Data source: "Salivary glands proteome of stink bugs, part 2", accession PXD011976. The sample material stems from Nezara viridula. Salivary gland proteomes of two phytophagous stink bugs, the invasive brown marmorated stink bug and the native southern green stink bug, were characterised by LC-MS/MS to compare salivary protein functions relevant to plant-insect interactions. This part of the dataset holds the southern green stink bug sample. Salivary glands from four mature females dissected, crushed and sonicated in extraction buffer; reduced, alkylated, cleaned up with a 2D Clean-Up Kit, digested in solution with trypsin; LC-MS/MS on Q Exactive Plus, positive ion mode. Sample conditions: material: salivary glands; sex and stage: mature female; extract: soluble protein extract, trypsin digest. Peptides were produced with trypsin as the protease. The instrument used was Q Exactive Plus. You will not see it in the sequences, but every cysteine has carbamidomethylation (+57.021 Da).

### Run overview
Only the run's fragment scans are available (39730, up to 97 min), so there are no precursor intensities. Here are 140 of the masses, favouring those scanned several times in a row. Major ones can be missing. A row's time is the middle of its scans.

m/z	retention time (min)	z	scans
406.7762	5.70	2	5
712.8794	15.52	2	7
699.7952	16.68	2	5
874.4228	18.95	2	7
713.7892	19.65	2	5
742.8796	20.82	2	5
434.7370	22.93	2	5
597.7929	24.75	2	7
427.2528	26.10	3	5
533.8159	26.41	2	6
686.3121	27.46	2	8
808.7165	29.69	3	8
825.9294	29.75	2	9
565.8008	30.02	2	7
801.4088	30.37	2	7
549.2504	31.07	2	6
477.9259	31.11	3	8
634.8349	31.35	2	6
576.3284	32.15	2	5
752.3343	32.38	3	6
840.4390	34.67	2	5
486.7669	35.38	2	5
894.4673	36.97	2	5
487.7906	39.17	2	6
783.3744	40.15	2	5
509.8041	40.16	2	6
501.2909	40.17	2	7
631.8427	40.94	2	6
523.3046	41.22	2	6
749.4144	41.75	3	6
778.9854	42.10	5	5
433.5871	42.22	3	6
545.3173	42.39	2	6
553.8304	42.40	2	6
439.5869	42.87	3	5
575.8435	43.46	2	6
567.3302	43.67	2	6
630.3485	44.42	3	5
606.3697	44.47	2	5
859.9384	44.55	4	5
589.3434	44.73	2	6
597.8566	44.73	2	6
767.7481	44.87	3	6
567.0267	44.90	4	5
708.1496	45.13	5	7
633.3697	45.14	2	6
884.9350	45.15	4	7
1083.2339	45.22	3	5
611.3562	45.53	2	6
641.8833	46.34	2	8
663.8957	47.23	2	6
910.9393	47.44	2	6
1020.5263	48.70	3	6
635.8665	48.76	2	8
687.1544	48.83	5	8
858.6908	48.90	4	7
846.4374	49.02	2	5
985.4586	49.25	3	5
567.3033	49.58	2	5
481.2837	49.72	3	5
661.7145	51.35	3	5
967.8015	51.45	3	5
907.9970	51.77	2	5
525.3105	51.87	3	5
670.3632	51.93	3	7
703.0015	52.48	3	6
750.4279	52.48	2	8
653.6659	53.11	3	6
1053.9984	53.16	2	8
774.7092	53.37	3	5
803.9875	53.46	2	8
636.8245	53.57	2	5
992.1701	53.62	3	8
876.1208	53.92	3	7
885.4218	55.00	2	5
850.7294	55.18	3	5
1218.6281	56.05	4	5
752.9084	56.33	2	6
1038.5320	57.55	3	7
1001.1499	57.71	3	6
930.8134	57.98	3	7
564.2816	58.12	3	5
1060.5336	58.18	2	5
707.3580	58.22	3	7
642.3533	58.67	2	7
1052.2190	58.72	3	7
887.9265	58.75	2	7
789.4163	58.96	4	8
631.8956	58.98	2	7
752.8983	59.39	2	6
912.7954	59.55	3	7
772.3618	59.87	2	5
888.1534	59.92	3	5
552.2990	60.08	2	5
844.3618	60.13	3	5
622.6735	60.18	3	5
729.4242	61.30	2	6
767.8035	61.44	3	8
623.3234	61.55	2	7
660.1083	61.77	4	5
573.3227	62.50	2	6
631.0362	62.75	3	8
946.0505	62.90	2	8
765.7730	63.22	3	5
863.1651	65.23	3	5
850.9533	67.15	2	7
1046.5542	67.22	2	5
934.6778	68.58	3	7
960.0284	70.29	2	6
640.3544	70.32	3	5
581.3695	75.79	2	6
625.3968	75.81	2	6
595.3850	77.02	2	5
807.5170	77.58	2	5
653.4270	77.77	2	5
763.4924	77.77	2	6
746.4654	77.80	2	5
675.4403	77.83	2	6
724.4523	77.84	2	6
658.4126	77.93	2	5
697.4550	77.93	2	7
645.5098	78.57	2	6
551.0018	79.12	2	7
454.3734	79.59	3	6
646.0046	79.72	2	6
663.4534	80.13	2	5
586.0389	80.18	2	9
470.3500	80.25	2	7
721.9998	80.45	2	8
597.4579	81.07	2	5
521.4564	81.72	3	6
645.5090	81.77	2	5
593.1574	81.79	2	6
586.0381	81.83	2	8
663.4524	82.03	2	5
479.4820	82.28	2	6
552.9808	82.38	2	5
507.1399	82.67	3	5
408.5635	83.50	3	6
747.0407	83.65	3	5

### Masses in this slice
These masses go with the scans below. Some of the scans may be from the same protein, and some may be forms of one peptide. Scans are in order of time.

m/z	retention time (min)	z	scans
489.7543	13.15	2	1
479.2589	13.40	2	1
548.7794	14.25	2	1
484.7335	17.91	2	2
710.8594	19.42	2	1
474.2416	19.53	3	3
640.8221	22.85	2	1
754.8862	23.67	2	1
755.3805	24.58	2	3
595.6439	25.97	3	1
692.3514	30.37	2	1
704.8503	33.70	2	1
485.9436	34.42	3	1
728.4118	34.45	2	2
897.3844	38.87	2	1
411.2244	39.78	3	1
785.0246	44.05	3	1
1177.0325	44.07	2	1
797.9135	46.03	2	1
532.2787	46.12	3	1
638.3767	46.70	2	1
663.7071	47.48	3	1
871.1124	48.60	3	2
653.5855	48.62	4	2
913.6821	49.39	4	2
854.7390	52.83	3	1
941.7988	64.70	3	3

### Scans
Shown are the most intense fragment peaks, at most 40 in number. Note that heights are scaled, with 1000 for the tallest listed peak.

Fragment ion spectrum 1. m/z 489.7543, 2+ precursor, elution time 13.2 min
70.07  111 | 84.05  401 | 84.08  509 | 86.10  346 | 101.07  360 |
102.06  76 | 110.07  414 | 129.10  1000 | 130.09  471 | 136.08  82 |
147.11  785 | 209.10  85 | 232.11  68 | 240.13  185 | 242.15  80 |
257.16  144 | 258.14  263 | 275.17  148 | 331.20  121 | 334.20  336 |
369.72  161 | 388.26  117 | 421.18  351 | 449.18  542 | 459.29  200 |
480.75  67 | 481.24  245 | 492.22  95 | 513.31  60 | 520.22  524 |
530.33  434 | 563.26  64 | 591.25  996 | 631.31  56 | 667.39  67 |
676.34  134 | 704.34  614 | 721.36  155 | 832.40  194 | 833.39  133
Candidate: [Gln->pyro-Glu]-QEAHAALQK
Reliability: firm
From: Proteasome subunit beta (NEZAVI_LOCUS10653, A0A9P0HGK4)
Identified fragments:
129.10 y1-H2O
591.25 b6
147.11 y1
704.34 b7
449.18 b4
520.22 b5
84.08 immonium K-NH3
130.09 y1-NH3
530.33 y5
110.07 immonium H
84.05 a1
101.07 immonium Q
421.18 a4
86.10 immonium L/I
334.20 y6++
258.14 y2-NH3
481.24 precursor-NH3++
459.29 y4
832.40 b8
369.72 y7++
275.17 y2
257.16 y2-H2O
676.34 a7
388.26 y3
492.22 a5
209.10 internal AH
242.15 internal LQ
102.06 immonium E
667.39 y6
480.75 precursor-H2O++
563.26 a6
513.31 y5-NH3

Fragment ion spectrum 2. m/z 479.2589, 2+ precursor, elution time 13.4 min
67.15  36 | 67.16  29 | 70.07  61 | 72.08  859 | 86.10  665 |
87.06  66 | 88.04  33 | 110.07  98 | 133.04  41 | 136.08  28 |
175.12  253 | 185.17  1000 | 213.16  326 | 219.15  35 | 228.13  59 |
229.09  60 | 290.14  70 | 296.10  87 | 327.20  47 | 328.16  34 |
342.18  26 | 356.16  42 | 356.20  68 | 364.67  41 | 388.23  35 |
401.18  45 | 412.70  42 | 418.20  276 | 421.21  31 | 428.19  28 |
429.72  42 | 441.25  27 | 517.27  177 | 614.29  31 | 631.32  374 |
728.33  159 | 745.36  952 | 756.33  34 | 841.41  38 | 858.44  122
Candidate: VLNNVQDR
Reliability: firm
From: RNA helicase (NEZAVI_LOCUS510, A0A9P0H0V9)
Identified fragments:
185.17 a2
745.36 y6
72.08 immonium V
86.10 immonium L/I
631.32 y5
213.16 b2
418.20 y3
175.12 y1
517.27 y4
728.33 y6-NH3
858.44 y7
290.14 y2
87.06 immonium N
229.09 internal NN
228.13 internal LN
327.20 b3
401.18 y3-NH3
429.72 y7++
364.67 y6-NH3++
841.41 y7-NH3
328.16 internal NNV
88.04 immonium D
421.21 y7-NH3++
614.29 y5-NH3
441.25 b4
342.18 internal LNN

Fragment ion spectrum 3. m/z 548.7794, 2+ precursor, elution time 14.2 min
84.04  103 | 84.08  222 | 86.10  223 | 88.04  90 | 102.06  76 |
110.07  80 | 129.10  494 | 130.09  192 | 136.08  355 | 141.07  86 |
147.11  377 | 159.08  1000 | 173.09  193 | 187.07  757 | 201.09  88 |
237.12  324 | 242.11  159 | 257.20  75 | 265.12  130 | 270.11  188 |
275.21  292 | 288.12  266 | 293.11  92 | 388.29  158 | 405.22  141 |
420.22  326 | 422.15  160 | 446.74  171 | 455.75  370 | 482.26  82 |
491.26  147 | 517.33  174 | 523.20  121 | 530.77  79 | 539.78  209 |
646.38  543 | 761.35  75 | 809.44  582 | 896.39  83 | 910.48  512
Candidate: DATYEEIKK
Reliability: firm
From: Glyceraldehyde-3-phosphate dehydrogenase (NEZAVI_LOCUS9035, A0A9P0HCT7)
Identified fragments:
159.08 a2
187.07 b2
809.44 y6
646.38 y5
910.48 y7
129.10 y1-H2O
147.11 y1
455.75 y7++
136.08 immonium Y
237.12 internal TY-CO
275.21 y2
288.12 b3
86.10 immonium L/I
84.08 immonium K-NH3
539.78 precursor-H2O++
173.09 internal AT
130.09 y1-NH3
270.11 b3-H2O
517.33 y4
446.74 y7-H2O++
422.15 internal YEE
388.29 y3
491.26 y8++
405.22 y6++
265.12 internal TY
523.20 internal TYEE
84.04 immonium E-H2O
293.11 internal YE
88.04 a1
482.26 y8-H2O++
102.06 immonium E
257.20 y2-H2O

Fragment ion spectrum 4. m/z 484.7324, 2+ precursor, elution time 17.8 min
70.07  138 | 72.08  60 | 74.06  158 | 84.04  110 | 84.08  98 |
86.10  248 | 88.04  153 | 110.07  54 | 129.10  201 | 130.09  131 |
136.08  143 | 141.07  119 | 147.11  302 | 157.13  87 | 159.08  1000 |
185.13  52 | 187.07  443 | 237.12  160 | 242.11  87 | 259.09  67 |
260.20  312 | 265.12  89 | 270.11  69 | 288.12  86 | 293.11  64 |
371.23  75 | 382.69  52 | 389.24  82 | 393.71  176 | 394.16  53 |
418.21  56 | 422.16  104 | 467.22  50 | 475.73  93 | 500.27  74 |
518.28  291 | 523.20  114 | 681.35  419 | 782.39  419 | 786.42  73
Relative to scan 3, this peptide measures about 128.09 Da lighter. Shared peaks include scan 3's b2, b3 and y1. Moved by the same mass: scan 3's y3 to 260.20 (y2 here), y4 to 389.24 (y3 here), y5 to 518.28 (y4 here), y6 to 681.35 (y5 here), y7 to 782.39 (y6 here).
Candidate: DATYEEIK
Reliability: firm
From: Glyceraldehyde-3-phosphate dehydrogenase (NEZAVI_LOCUS9035, A0A9P0HCT7)
Identified fragments:
159.08 a2
187.07 b2
782.39 y6
681.35 y5
260.20 y2
147.11 y1
518.28 y4
86.10 immonium L/I
129.10 y1-H2O
237.12 internal TY-CO
74.06 immonium T
88.04 a1
136.08 immonium Y
130.09 y1-NH3
523.20 internal TYEE
84.04 immonium E-H2O
422.16 internal YEE
84.08 immonium K-NH3
475.73 precursor-H2O++
265.12 internal TY
288.12 b3
389.24 y3
371.23 y3-H2O
500.27 y4-H2O
270.11 b3-H2O
259.09 internal EE
293.11 internal YE
418.21 y7-H2O++
394.16 internal TYE
382.69 y6-H2O++

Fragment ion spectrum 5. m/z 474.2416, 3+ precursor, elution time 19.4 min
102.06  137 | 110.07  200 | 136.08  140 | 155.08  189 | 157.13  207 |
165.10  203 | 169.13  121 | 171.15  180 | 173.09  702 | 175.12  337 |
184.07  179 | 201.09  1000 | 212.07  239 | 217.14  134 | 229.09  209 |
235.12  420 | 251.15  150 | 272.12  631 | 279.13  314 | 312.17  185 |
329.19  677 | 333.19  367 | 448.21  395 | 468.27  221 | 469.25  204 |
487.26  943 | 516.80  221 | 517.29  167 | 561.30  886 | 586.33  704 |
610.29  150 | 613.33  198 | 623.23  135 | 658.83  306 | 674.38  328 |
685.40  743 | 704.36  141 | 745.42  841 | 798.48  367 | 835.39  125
Candidate: NNCPHIVVGTPGR
Reliability: firm
From: RNA helicase (NEZAVI_LOCUS510, A0A9P0H0V9)
Identified fragments:
487.26 y5
685.40 y7
586.33 y6
329.19 y3
235.12 internal PH
798.48 y8
175.12 y1
212.07 b2-NH3
468.27 y9++
516.80 y10++
229.09 b2
469.25 y5-H2O
165.10 y3++
110.07 immonium H
155.08 internal PG
312.17 y3-NH3
251.15 internal HI
623.23 b5
835.39 b7

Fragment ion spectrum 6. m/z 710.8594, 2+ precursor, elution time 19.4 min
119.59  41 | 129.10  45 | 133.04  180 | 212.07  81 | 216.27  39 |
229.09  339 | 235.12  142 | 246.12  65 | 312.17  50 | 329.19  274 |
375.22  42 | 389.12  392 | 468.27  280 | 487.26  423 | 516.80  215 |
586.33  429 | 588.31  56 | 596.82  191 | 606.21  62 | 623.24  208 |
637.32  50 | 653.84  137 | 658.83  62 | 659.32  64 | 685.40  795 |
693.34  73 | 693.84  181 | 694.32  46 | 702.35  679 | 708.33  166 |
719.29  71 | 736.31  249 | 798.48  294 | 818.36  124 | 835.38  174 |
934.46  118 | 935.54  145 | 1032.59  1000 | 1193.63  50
The same neutral mass as scan 5, in a different charge state and at about the same time. Recurring here: scan 5's b7, y3, y5, y6, y7, y8, y9++ and y10++.
Candidate: NNCPHIVVGTPGR
Reliability: firm
From: RNA helicase (NEZAVI_LOCUS510, A0A9P0H0V9)
Identified fragments:
1032.59 y10
685.40 y7
702.35 precursor-NH3++
586.33 y6
487.26 y5
389.12 b3
229.09 b2
798.48 y8
468.27 y9++
329.19 y3
736.31 b6
516.80 y10++
623.24 b5
596.82 y11++
133.04 immonium C(cam)
835.38 b7
708.33 a6
935.54 y9
235.12 internal PH
653.84 y12++
818.36 b7-NH3
934.46 b8
212.07 b2-NH3
719.29 b6-NH3
606.21 b5-NH3
588.31 y11-NH3++
312.17 y3-NH3

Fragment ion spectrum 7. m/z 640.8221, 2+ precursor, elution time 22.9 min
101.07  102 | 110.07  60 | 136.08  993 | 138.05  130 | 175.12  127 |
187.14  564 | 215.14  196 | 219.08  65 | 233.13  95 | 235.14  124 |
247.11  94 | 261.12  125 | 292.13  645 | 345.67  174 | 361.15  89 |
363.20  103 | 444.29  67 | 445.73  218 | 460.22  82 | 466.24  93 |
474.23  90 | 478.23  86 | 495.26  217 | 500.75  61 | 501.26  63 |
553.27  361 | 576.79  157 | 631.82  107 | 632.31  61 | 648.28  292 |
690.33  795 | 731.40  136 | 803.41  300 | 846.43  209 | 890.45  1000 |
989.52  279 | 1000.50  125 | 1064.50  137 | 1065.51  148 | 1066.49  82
Candidate: GAYVSIHSSGFR
Reliability: firm
From: RNA helicase (NEZAVI_LOCUS510, A0A9P0H0V9)
Identified fragments:
890.45 y8
136.08 immonium Y
690.33 y6
292.13 b3
553.27 y5
803.41 y7
989.52 y9
445.73 y8++
495.26 y9++
345.67 y6++
576.79 y10++
175.12 y1
631.82 precursor-H2O++
101.07 a2
466.24 y4
478.23 b5
460.22 b5-H2O
632.31 precursor-NH3++
110.07 immonium H

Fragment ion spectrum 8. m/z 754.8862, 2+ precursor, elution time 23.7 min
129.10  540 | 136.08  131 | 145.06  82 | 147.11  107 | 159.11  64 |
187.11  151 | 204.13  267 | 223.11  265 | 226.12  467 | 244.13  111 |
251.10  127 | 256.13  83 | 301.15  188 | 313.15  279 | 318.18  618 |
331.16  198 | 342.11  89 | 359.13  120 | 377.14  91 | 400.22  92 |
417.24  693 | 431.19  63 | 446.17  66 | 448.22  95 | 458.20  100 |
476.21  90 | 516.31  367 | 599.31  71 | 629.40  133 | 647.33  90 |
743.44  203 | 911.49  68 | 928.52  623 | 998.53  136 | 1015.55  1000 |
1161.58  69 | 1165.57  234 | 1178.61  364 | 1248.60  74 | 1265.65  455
Candidate: GSVSYSGQNLVVNGK
Reliability: firm
From: Glyceraldehyde-3-phosphate dehydrogenase (NEZAVI_LOCUS9035, A0A9P0HCT7)
Identified fragments:
1015.55 y10
417.24 y4
928.52 y9
318.18 y3
129.10 y1-H2O
226.12 b3-H2O
1265.65 y12
516.31 y5
1178.61 y11
313.15 b4-H2O
204.13 y2
223.11 internal SY-CO
743.44 y7
331.16 b4
301.15 y3-NH3
187.11 y2-NH3
629.40 y6
136.08 immonium Y
251.10 internal SY
244.13 b3
147.11 y1
400.22 y4-NH3
476.21 b5-H2O
145.06 b2
911.49 y9-NH3

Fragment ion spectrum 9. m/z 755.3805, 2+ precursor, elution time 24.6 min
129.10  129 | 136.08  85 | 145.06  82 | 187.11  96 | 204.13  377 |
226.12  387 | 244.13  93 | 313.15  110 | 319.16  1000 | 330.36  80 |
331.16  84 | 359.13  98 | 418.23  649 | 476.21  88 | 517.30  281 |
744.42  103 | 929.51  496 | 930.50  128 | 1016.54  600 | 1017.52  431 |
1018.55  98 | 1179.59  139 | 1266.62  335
Against scan 8, the neutral mass is about 0.99 Da heavier. Recurring here: scan 8's b2, b3, b4 and y2. Shifted by that mass: scan 8's y3 to 319.16, y4 to 418.23, y5 to 517.30, y7 to 744.42, y9 to 929.51.
Candidate: GSVSYSGQNLVVN[Deamidated]GK
Reliability: firm
From: Glyceraldehyde-3-phosphate dehydrogenase (NEZAVI_LOCUS9035, A0A9P0HCT7)
Identified fragments:
319.16 y3
418.23 y4
1016.54 y10
929.51 y9
226.12 b3-H2O
204.13 y2
1266.62 y12
517.30 y5
1179.59 y11
129.10 y1-H2O
313.15 b4-H2O
744.42 y7
187.11 y2-NH3
244.13 b3
476.21 b5-H2O
136.08 immonium Y
331.16 b4
145.06 b2

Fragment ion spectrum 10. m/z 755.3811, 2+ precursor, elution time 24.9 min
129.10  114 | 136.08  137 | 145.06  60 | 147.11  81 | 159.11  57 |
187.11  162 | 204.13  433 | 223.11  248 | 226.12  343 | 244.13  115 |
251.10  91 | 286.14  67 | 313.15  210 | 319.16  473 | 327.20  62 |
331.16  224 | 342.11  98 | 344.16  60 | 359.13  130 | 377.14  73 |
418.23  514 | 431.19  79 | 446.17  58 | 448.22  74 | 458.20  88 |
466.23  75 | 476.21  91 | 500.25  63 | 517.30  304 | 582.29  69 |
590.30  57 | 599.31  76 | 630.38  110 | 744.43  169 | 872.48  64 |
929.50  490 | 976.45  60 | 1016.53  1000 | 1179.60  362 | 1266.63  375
The same precursor as scan 9 and at about the same time. Shared peaks include scan 9's y3, y4, y5, y7, y9, y10, y11 and y12.
Candidate: GSVSYSGQNLVVN[Deamidated]GK
Reliability: firm
From: Glyceraldehyde-3-phosphate dehydrogenase (NEZAVI_LOCUS9035, A0A9P0HCT7)
Identified fragments:
1016.53 y10
418.23 y4
929.50 y9
319.16 y3
204.13 y2
1266.63 y12
1179.60 y11
226.12 b3-H2O
517.30 y5
223.11 internal SY-CO
331.16 b4
313.15 b4-H2O
744.43 y7
187.11 y2-NH3
136.08 immonium Y
244.13 b3
129.10 y1-H2O
630.38 y6
476.21 b5-H2O
251.10 internal SY
147.11 y1
872.48 y8
327.20 internal NLV
145.06 b2
590.30 y11++

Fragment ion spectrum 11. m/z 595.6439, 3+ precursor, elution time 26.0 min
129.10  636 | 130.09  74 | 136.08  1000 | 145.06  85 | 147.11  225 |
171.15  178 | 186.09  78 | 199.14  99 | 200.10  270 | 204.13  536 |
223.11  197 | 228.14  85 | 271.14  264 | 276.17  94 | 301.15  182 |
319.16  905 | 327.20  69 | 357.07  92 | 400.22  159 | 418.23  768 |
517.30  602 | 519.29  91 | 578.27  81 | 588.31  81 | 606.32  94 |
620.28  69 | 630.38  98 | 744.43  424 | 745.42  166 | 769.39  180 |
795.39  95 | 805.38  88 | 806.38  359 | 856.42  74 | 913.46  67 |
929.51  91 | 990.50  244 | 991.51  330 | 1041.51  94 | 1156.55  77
Relative to scan 10, this peptide measures about 275.16 Da heavier. Recurring here: scan 10's y1, y2, y3, y4, y5, y6, y7 and y9. Moved by the same mass: that scan's b3 to 519.29 (b5 here), b4 to 606.32 (b6 here).
Candidate: FKGSVSYSGQNLVVN[Deamidated]GK
Reliability: firm
From: Glyceraldehyde-3-phosphate dehydrogenase (NEZAVI_LOCUS9035, A0A9P0HCT7)
Identified fragments:
136.08 immonium Y
319.16 y3
418.23 y4
129.10 y1-H2O
517.30 y5
204.13 y2
744.43 y7
147.11 y1
301.15 y3-H2O
769.39 b7
171.15 internal VV-CO
400.22 y4-H2O
199.14 internal VV
630.38 y6
276.17 b2
1041.51 b10
606.32 b6
929.51 y9
519.29 b5
228.14 internal NL
145.06 internal GS
578.27 b11++
588.31 b6-H2O
186.09 internal GQ
130.09 y1-NH3
856.42 b8
327.20 internal NLV

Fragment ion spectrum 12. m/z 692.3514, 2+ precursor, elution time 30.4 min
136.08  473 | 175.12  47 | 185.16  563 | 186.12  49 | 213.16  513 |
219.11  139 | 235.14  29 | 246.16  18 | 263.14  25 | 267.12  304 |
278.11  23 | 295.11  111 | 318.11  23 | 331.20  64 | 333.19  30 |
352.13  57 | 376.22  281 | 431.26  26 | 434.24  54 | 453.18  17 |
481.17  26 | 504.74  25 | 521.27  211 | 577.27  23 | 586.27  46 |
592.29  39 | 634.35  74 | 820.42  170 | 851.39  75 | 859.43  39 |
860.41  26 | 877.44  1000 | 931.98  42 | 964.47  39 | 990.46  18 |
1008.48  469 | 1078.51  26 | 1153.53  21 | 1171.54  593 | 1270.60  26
Candidate: none found

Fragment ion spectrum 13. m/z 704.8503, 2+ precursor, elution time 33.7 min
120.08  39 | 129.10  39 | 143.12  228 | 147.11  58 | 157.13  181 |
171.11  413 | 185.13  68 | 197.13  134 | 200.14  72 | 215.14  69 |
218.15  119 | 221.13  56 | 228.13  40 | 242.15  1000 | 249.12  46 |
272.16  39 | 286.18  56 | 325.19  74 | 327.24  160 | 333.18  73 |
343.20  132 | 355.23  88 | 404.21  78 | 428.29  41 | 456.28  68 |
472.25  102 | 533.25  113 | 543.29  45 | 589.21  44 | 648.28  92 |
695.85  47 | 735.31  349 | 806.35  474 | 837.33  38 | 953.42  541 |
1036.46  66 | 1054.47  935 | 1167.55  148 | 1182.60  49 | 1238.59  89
Candidate: GLAITFASDEADAK
Reliability: firm
From: RNA helicase (NEZAVI_LOCUS510, A0A9P0H0V9)
Identified fragments:
242.15 b3
1054.47 y10
953.42 y9
806.35 y8
171.11 b2
735.31 y7
143.12 a2
157.13 internal LA-CO
327.24 a4
1167.55 y11
197.13 internal IT-H2O
218.15 y2
533.25 y5
648.28 y6
1238.59 y12
355.23 b4
404.21 y4
333.18 y3
200.14 y2-H2O
215.14 internal IT
185.13 internal LA
456.28 b5
1036.46 y10-H2O
147.11 y1
221.13 internal TF-CO
286.18 internal AIT
695.85 precursor-H2O++
249.12 internal TF
428.29 a5
120.08 immonium F
129.10 y1-H2O

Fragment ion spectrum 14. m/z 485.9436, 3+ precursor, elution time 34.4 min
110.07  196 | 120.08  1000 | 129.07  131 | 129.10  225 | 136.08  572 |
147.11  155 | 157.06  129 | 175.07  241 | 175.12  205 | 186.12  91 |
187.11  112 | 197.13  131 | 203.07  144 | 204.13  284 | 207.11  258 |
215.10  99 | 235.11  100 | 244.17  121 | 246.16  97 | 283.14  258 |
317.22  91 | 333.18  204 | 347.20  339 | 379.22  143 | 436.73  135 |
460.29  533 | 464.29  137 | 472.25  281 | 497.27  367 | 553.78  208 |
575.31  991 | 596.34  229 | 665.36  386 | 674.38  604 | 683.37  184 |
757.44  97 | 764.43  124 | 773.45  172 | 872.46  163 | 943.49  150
Candidate: VPVSNVSVVDLTAR
Reliability: firm
From: Glyceraldehyde-3-phosphate dehydrogenase (NEZAVI_LOCUS9035, A0A9P0HCT7)
Identified fragments:
575.31 y5
674.38 y6
460.29 y4
665.36 b7-H2O
497.27 b5
347.20 y3
596.34 b6
175.12 y1
683.37 b7
773.45 y7
197.13 b2
764.43 b8-H2O
187.11 internal VS
215.10 internal VD
246.16 y2

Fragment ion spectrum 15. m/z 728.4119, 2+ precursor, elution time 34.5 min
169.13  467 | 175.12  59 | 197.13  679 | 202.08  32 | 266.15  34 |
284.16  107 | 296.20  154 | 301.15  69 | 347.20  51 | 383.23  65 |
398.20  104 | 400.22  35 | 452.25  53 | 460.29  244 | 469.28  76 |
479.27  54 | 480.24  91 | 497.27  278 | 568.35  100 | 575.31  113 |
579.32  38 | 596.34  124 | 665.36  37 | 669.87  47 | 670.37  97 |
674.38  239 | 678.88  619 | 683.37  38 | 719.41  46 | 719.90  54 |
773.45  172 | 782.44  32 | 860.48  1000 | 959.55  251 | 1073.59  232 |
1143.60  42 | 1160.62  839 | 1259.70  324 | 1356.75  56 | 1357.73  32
The same neutral mass as scan 14, in a different charge state and at about the same time. Shared peaks include that scan's b6, b7, y1, y3, y4, y5, y6 and y7.
Candidate: VPVSNVSVVDLTAR
Reliability: firm
From: Glyceraldehyde-3-phosphate dehydrogenase (NEZAVI_LOCUS9035, A0A9P0HCT7)
Identified fragments:
860.48 y8
1160.62 y11
197.13 b2
678.88 y13++
169.13 a2
1259.70 y12
497.27 b5
959.55 y9
460.29 y4
674.38 y6
1073.59 y10
773.45 y7
296.20 b3
596.34 b6
575.31 y5
284.16 internal PVS
398.20 internal PVSN
568.35 a6
670.37 y13-NH3++
480.24 b5-NH3
301.15 internal VSN
383.23 b4
175.12 y1
1356.75 y13
719.90 precursor-NH3++
479.27 b5-H2O
347.20 y3
669.87 y13-H2O++
719.41 precursor-H2O++
1143.60 y11-NH3
683.37 b7
579.32 b6-NH3
665.36 b7-H2O
400.22 internal VSNV
266.15 internal PVS-H2O
782.44 b8
202.08 internal SN

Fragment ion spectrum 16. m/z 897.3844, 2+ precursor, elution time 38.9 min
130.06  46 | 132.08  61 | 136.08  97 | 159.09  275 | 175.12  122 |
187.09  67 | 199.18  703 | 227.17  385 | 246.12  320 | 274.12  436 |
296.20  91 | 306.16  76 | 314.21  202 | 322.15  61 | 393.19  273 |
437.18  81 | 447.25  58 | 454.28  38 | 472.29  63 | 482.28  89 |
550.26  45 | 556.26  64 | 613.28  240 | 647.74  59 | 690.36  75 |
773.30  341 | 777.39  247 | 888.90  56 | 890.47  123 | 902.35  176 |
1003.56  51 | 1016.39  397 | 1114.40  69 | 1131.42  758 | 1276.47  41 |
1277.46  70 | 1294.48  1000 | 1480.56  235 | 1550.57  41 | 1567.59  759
Candidate: LISWYDNECGYSMR
Reliability: firm
From: Glyceraldehyde-3-phosphate dehydrogenase (NEZAVI_LOCUS9035, A0A9P0HCT7)
Identified fragments:
1294.48 y10
1567.59 y12
1131.42 y9
199.18 a2
274.12 internal SW
1016.39 y8
227.17 b2
773.30 y6
246.12 internal SW-CO
159.09 immonium W
393.19 y3
613.28 y5
1480.56 y11
314.21 b3
902.35 y7
175.12 y1
136.08 immonium Y
296.20 b3-H2O
482.28 b4-H2O
437.18 internal SWY
306.16 y2
1277.46 y10-NH3
1114.40 y9-NH3
556.26 y4
647.74 y10++
550.26 internal ISWY
1550.57 y12-NH3
1276.47 y10-H2O

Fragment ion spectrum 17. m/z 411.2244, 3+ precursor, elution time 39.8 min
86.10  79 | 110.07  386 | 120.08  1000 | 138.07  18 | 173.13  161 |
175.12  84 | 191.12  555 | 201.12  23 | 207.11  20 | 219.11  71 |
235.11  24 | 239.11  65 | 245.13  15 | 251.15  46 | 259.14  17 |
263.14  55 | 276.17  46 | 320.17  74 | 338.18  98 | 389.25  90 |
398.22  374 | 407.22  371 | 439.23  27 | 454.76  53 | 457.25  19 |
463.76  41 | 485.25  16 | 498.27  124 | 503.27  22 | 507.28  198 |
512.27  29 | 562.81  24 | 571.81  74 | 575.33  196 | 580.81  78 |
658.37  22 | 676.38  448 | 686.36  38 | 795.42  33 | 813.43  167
Candidate: AFSLHTWLTR
Reliability: firm
From: Proteasome subunit beta (NEZAVI_LOCUS10653, A0A9P0HGK4)
Identified fragments:
120.08 immonium F
191.12 a2
676.38 y5
110.07 immonium H
398.22 y6-H2O++
407.22 y6++
507.28 y8++
575.33 y4
813.43 y6
173.13 internal SL-CO
498.27 y8-H2O++
338.18 internal SLH
389.25 y3
175.12 y1
86.10 immonium L/I
580.81 y9++
571.81 y9-H2O++
320.17 internal SLH-H2O
219.11 b2
239.11 internal HT
454.76 y7-H2O++
276.17 y2
251.15 internal LH
463.76 y7++
795.42 y6-H2O
439.23 internal SLHT
235.11 internal FS
201.12 internal SL
658.37 y5-H2O
207.11 internal FS-CO
259.14 y2-NH3
485.25 internal FSLH

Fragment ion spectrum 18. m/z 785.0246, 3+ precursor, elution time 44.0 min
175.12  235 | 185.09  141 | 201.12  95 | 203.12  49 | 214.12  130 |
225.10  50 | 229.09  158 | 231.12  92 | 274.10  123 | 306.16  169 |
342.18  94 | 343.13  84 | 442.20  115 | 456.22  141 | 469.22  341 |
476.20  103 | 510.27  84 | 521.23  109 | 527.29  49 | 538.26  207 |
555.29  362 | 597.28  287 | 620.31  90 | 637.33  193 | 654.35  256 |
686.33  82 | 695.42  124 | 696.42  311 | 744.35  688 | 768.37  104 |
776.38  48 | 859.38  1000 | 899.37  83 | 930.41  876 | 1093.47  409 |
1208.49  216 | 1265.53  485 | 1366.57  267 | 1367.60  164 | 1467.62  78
Candidate: VNNNIVMTTTGDYADFQYMR
Reliability: firm
From: Proteasome subunit beta (NEZAVI_LOCUS10653, A0A9P0HGK4)
Identified fragments:
859.38 y6
930.41 y7
744.35 y5
1265.53 y10
1093.47 y8
555.29 b5
469.22 y3
597.28 y4
1366.57 y11
654.35 b6
175.12 y1
538.26 b5-NH3
637.33 b6-NH3
306.16 y2
229.09 internal NN
456.22 internal NNNI
214.12 b2
274.10 internal TGD
442.20 b4
768.37 b7-NH3
342.18 internal NNI
231.12 internal VM
343.13 internal NNN
1467.62 y12
527.29 a5
203.12 internal VM-CO

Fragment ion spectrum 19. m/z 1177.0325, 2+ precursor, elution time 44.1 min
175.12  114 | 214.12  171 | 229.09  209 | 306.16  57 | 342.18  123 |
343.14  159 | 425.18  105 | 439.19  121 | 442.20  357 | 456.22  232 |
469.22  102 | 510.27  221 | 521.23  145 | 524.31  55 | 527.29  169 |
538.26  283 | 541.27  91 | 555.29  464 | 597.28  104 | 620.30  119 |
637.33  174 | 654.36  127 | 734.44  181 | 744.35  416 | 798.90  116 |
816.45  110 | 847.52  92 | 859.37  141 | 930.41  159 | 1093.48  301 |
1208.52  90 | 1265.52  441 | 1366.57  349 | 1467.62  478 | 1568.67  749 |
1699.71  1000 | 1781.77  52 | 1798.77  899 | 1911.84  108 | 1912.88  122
Same neutral mass as scan 18, in a different charge state and at about the same time. Recurring here: scan 18's y4, y5, y6, y7, y8, y10, y11 and y12.
Candidate: VNNNIVMTTTGDYADFQYMR
Reliability: firm
From: Proteasome subunit beta (NEZAVI_LOCUS10653, A0A9P0HGK4)
Identified fragments:
1699.71 y14
1798.77 y15
1568.67 y13
1467.62 y12
555.29 b5
1265.52 y10
744.35 y5
442.20 b4
1366.57 y11
1093.48 y8
538.26 b5-NH3
456.22 internal NNNI
229.09 internal NN
637.33 b6-NH3
214.12 b2
527.29 a5
343.14 internal NNN
930.41 y7
859.37 y6
654.36 b6
342.18 internal NNI
439.19 internal FQY
175.12 y1
1911.84 y16
425.18 b4-NH3
597.28 y4
469.22 y3
306.16 y2

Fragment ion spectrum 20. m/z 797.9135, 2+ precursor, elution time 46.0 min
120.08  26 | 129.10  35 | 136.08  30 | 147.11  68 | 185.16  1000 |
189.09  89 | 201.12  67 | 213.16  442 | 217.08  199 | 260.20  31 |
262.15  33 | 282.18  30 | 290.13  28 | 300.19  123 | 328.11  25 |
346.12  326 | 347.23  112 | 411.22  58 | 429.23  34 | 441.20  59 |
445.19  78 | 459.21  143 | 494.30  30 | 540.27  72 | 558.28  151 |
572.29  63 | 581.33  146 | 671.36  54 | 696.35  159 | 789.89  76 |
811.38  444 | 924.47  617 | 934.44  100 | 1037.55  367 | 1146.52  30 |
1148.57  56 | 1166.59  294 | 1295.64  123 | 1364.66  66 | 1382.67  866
Candidate: VISEEILDDSFSLK
Reliability: firm
From: Proteasome subunit beta (NEZAVI_LOCUS10653, A0A9P0HGK4)
Identified fragments:
185.16 a2
1382.67 y12
924.47 y8
811.38 y7
213.16 b2
1037.55 y9
346.12 internal SEE
1166.59 y10
217.08 internal SE
696.35 y6
558.28 b5
581.33 y5
459.21 internal ISEE
300.19 b3
1295.64 y11
347.23 y3
189.09 internal SE-CO
540.27 b5-H2O
147.11 y1
201.12 internal IS
1364.66 y12-H2O
411.22 b4-H2O
1148.57 y10-H2O
671.36 b6
129.10 y1-H2O
429.23 b4
260.20 y2
282.18 b3-H2O
494.30 y4
120.08 immonium F
328.11 internal SEE-H2O

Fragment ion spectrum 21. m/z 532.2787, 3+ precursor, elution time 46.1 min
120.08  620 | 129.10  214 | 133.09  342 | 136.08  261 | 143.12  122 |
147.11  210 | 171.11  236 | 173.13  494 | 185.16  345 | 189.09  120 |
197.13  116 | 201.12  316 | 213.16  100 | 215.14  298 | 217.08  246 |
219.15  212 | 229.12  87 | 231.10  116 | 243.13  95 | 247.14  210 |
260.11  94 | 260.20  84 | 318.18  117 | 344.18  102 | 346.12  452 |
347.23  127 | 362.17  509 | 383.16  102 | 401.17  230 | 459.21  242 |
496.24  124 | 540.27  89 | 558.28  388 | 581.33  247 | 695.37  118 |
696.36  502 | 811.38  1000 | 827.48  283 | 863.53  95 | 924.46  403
Same neutral mass as scan 20, at another charge and at about the same time. The peaks in common include that scan's b5, y1, y2, y3, y5, y6, y7 and y8.
Candidate: VISEEILDDSFSLK
Reliability: firm
From: Proteasome subunit beta (NEZAVI_LOCUS10653, A0A9P0HGK4)
Identified fragments:
811.38 y7
120.08 immonium F
696.36 y6
173.13 internal IS-CO
346.12 internal SEE
924.46 y8
558.28 b5
185.16 a2
201.12 internal IS
215.14 internal EI-CO
581.33 y5
217.08 internal SE
459.21 internal ISEE
129.10 y1-H2O
147.11 y1
347.23 y3
189.09 internal SE-CO
213.16 b2
243.13 internal EI
540.27 b5-H2O
229.12 internal LD
260.20 y2

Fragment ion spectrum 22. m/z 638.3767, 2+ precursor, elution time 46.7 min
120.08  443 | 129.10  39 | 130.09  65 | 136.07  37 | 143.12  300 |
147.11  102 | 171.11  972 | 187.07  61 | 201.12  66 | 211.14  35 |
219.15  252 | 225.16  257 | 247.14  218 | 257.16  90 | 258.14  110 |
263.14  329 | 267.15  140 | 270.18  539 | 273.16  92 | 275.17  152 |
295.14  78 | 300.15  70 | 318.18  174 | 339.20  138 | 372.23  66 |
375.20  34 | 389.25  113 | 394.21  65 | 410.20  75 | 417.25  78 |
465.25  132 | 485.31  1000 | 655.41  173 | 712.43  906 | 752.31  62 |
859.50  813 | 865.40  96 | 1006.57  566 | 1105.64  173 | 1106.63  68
Candidate: VAVFFGGLPIQK
Reliability: firm
From: RNA helicase (NEZAVI_LOCUS510, A0A9P0H0V9)
Identified fragments:
485.31 y4
171.11 b2
712.43 y7
859.50 y8
1006.57 y9
270.18 b3
120.08 immonium F
143.12 a2
219.15 internal VF-CO
247.14 internal VF
318.18 internal AVF
655.41 y6
1105.64 y10
275.17 y2
267.15 internal FF-CO
339.20 internal PIQ
465.25 internal AVFF
389.25 a4
258.14 y2-NH3
147.11 y1
257.16 y2-H2O
417.25 b4
295.14 internal FF
394.21 internal VFF
130.09 y1-NH3
129.10 y1-H2O
211.14 internal LP
375.20 internal FGGL

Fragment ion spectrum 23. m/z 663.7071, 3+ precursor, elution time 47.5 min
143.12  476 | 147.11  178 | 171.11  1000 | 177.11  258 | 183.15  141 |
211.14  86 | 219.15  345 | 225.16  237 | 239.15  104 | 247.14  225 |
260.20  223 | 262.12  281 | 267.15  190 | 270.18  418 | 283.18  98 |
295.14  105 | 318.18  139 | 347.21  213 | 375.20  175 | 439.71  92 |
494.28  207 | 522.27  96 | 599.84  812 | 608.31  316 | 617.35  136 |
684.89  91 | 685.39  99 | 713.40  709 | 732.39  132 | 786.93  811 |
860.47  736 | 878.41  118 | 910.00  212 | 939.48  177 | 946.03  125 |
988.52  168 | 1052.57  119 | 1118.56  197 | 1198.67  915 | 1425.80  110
Compared with scan 22, this peptide measures about 713.36 Da heavier. Shared peaks include that scan's b2, b3 and y1. Shifted by that mass: that scan's y2 to 988.52 (y8 here), y4 to 1198.67 (y10 here), y7 to 1425.80 (y13 here).
Candidate: VAVFFGGLPIQKDEEVLK
Reliability: firm
From: RNA helicase (NEZAVI_LOCUS510, A0A9P0H0V9)
Identified fragments:
171.11 b2
1198.67 y10
599.84 y10++
786.93 y14++
860.47 y7
713.40 y13++
143.12 a2
270.18 b3
219.15 internal VF-CO
262.12 internal FGG
247.14 internal VF
260.20 y2
910.00 y16++
267.15 internal FF-CO
147.11 y1
375.20 internal FGGL
988.52 y8
183.15 internal LP-CO
318.18 internal AVF
617.35 y5
1425.80 y13
295.14 internal FF
685.39 y12++ 13C
684.89 y12++
211.14 internal LP

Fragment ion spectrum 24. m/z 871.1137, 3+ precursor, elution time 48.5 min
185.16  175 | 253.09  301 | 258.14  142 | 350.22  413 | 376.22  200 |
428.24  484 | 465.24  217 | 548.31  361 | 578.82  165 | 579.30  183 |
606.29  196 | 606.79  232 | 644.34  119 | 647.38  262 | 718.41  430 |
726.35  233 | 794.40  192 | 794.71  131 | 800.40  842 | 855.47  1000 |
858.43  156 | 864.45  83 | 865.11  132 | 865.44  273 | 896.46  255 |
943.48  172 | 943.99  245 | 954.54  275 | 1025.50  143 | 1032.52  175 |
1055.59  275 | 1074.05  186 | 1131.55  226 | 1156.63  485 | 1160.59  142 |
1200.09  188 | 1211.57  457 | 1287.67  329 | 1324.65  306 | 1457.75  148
Candidate: VIHDNFGIEEGLMTTVHAVTATQK
Reliability: firm
From: Glyceraldehyde-3-phosphate dehydrogenase (NEZAVI_LOCUS9035, A0A9P0HCT7)
Identified fragments:
855.47 y8
800.40 y22+++
1156.63 y11
428.24 y8++
1211.57 b11
718.41 y7
350.22 b3
548.31 y5
1287.67 y12
1324.65 b12
253.09 internal HD
1055.59 y10
954.54 y9
865.44 precursor-NH3+++
647.38 y6
896.46 b8
726.35 b6
606.79 b11++ 13C
1131.55 y21++
465.24 b4
376.22 y3
606.29 b11++
1200.09 y22++
1074.05 y20++
185.16 a2
1032.52 b19++
943.48 y18++
578.82 y11++
858.43 y16++
1457.75 y14
1025.50 b9
258.14 y2-NH3
1160.59 b22-NH3++
865.11 precursor-H2O+++
644.34 y12++

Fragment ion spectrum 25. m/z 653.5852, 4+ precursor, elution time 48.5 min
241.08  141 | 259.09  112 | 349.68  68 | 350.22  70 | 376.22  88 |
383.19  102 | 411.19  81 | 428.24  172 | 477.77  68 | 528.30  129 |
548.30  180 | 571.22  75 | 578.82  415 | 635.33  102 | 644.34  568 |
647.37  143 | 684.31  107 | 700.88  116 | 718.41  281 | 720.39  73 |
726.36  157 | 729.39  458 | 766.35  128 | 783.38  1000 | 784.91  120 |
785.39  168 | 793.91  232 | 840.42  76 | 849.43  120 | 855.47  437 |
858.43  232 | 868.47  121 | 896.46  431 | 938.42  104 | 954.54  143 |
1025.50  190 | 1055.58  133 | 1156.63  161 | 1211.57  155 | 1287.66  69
Same neutral mass as scan 24, at another charge and at about the same time. Shared peaks include that scan's y8++, y9, y10, y11, y11++, y12, y12++ and y16++.
Candidate: VIHDNFGIEEGLMTTVHAVTATQK
Reliability: firm
From: Glyceraldehyde-3-phosphate dehydrogenase (NEZAVI_LOCUS9035, A0A9P0HCT7)
Identified fragments:
783.38 b7
644.34 y12++
729.39 y14++
855.47 y8
896.46 b8
578.82 y11++
718.41 y7
793.91 y15++
858.43 y16++
1025.50 b9
548.30 y5
428.24 y8++
785.39 y15-NH3++
1156.63 y11
726.36 b6
1211.57 b11
647.37 y6
954.54 y9
241.08 internal EE-H2O
1055.58 y10
528.30 y10++
766.35 b7-NH3
868.47 a8
784.91 y15-H2O++
849.43 y16-H2O++
700.88 y13++
259.09 internal EE
635.33 y12-H2O++
383.19 b7-H2O++
376.22 y3
720.39 y14-H2O++
350.22 b3
1287.66 y12
477.77 y9++

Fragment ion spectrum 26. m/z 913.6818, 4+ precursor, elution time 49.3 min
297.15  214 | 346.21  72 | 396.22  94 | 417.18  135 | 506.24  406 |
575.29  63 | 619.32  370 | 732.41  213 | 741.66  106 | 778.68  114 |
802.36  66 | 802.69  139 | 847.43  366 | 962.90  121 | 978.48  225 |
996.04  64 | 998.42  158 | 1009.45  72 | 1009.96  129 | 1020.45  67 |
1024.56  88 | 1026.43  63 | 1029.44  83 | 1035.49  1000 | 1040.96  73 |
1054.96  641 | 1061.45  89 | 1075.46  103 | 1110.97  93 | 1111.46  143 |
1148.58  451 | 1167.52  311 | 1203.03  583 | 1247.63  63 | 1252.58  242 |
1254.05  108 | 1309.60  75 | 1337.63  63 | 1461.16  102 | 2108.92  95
Candidate: AIVDCGFEHPSEVQHECIPQAVLGMDILCQAK
Reliability: good
From: RNA helicase (NEZAVI_LOCUS510, A0A9P0H0V9)
Identified fragments:
1035.49 y9
1054.96 b18++
1203.03 b21++
1148.58 y10
506.24 y4
619.32 y5
847.43 y7
1167.52 b20++
1252.58 b22++
978.48 y8
297.15 internal PQA
732.41 y6
998.42 b17++
802.69 b21+++ 13C
417.18 internal LGMD
778.68 b20+++
2108.92 b18
396.22 internal PQAV
1029.44 b9
346.21 y3
802.36 b21+++
1337.63 b24++
1247.63 y11

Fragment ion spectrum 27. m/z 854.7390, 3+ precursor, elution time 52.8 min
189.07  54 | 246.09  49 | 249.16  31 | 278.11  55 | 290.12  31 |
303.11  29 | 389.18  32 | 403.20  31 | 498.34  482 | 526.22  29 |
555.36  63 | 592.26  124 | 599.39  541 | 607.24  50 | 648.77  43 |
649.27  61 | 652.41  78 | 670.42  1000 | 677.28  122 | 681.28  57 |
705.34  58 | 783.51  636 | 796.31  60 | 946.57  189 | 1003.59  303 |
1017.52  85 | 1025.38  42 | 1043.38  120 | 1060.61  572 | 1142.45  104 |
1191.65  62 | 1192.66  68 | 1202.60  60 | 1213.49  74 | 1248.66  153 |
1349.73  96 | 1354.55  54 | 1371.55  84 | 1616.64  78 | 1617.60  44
Candidate: LGMSYEDSCVATGMGGYLATPLLR
Reliability: firm
From: Proteasome subunit beta (NEZAVI_LOCUS10653, A0A9P0HGK4)
Identified fragments:
670.42 y6
783.51 y7
1060.61 y10
599.39 y5
498.34 y4
1003.59 y9
946.57 y8
1248.66 y12
1043.38 b9
1142.45 b10
1349.73 y13
1371.55 b13
1616.64 b16
652.41 y6-H2O
1213.49 b11
1192.66 y11 13C
1191.65 y11
796.31 b7
681.28 b6
278.11 internal GGY
189.07 internal GM
246.09 internal GMG
1025.38 b9-H2O
389.18 b4
290.12 internal TGM
303.11 internal GMGG

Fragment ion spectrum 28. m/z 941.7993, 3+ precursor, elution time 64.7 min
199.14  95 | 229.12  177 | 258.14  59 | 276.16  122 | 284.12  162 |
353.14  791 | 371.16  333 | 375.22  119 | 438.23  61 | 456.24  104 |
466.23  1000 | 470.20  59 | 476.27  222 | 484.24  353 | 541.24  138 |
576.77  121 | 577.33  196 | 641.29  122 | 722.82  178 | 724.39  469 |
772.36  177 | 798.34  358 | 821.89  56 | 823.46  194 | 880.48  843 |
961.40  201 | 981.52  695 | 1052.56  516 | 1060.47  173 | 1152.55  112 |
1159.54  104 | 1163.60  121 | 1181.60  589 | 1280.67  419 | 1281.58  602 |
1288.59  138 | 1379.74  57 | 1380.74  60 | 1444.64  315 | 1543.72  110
Candidate: DPASIPWGEAGAEYVVEATGVFTTVEK
Reliability: firm
From: Glyceraldehyde-3-phosphate dehydrogenase (NEZAVI_LOCUS9035, A0A9P0HCT7)
Identified fragments:
466.23 b5-H2O
880.48 y8
353.14 b4-H2O
981.52 y9
1281.58 b13
1181.60 y11
1052.56 y10
724.39 y6
1280.67 y12
484.24 b5
371.16 b4
1444.64 b14
476.27 y4
823.46 y7
229.12 internal VE
284.12 b3
541.24 internal PWGEA
276.16 y2
1163.60 y11-H2O
375.22 y3
1543.72 b15
456.24 a5
199.14 internal VV
1380.74 y13 13C
258.14 y2-H2O
470.20 internal PWGE
1379.74 y13

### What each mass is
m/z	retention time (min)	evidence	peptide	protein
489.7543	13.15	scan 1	[Gln->pyro-Glu]-QEAHAALQK	Proteasome subunit beta (A0A9P0HGK4)
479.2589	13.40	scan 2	VLNNVQDR	RNA helicase (A0A9P0H0V9)
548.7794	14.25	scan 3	DATYEEIKK	Glyceraldehyde-3-phosphate dehydrogenase (A0A9P0HCT7)
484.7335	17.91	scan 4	DATYEEIK	Glyceraldehyde-3-phosphate dehydrogenase (A0A9P0HCT7)
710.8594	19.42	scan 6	NNCPHIVVGTPGR	RNA helicase (A0A9P0H0V9)
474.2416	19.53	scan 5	NNCPHIVVGTPGR	RNA helicase (A0A9P0H0V9)
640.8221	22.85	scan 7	GAYVSIHSSGFR	RNA helicase (A0A9P0H0V9)
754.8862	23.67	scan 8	GSVSYSGQNLVVNGK	Glyceraldehyde-3-phosphate dehydrogenase (A0A9P0HCT7)
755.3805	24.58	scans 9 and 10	GSVSYSGQNLVVN[Deamidated]GK	Glyceraldehyde-3-phosphate dehydrogenase (A0A9P0HCT7)
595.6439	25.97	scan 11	FKGSVSYSGQNLVVN[Deamidated]GK	Glyceraldehyde-3-phosphate dehydrogenase (A0A9P0HCT7)
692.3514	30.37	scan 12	not assigned	-
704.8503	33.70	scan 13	GLAITFASDEADAK	RNA helicase (A0A9P0H0V9)
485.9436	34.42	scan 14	VPVSNVSVVDLTAR	Glyceraldehyde-3-phosphate dehydrogenase (A0A9P0HCT7)
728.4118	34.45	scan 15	VPVSNVSVVDLTAR	Glyceraldehyde-3-phosphate dehydrogenase (A0A9P0HCT7)
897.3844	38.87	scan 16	LISWYDNECGYSMR	Glyceraldehyde-3-phosphate dehydrogenase (A0A9P0HCT7)
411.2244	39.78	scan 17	AFSLHTWLTR	Proteasome subunit beta (A0A9P0HGK4)
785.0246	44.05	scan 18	VNNNIVMTTTGDYADFQYMR	Proteasome subunit beta (A0A9P0HGK4)
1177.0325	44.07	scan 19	VNNNIVMTTTGDYADFQYMR	Proteasome subunit beta (A0A9P0HGK4)
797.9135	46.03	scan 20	VISEEILDDSFSLK	Proteasome subunit beta (A0A9P0HGK4)
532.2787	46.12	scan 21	VISEEILDDSFSLK	Proteasome subunit beta (A0A9P0HGK4)
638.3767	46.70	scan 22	VAVFFGGLPIQK	RNA helicase (A0A9P0H0V9)
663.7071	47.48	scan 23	VAVFFGGLPIQKDEEVLK	RNA helicase (A0A9P0H0V9)
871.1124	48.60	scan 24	VIHDNFGIEEGLMTTVHAVTATQK	Glyceraldehyde-3-phosphate dehydrogenase (A0A9P0HCT7)
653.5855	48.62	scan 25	VIHDNFGIEEGLMTTVHAVTATQK	Glyceraldehyde-3-phosphate dehydrogenase (A0A9P0HCT7)
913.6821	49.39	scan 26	AIVDCGFEHPSEVQHECIPQAVLGMDILCQAK	RNA helicase (A0A9P0H0V9)
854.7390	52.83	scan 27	LGMSYEDSCVATGMGGYLATPLLR	Proteasome subunit beta (A0A9P0HGK4)
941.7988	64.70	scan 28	DPASIPWGEAGAEYVVEATGVFTTVEK	Glyceraldehyde-3-phosphate dehydrogenase (A0A9P0HCT7)

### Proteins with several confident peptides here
- Scans 1, 17, 18, 19, 20, 21 and 27: 5 peptides of Proteasome subunit beta (NEZAVI_LOCUS10653, A0A9P0HGK4). These scans cover residues 84-103, 110-133, 167-190 and 203-211 of its 282 residues.
- Scans 2, 5, 6, 7, 13, 22, 23 and 26: 7 peptides of RNA helicase (NEZAVI_LOCUS510, A0A9P0H0V9). These scans cover residues 35-46, 57-88, 143-173 and 383-404 of its 425 residues.
- Scans 3, 4, 8, 9, 10, 11, 14, 15, 16, 24, 25 and 28: 8 peptides of Glyceraldehyde-3-phosphate dehydrogenase (NEZAVI_LOCUS9035, A0A9P0HCT7). These scans cover residues 53-69, 78-104, 160-183, 232-245, 249-257 and 307-320 of its 332 residues.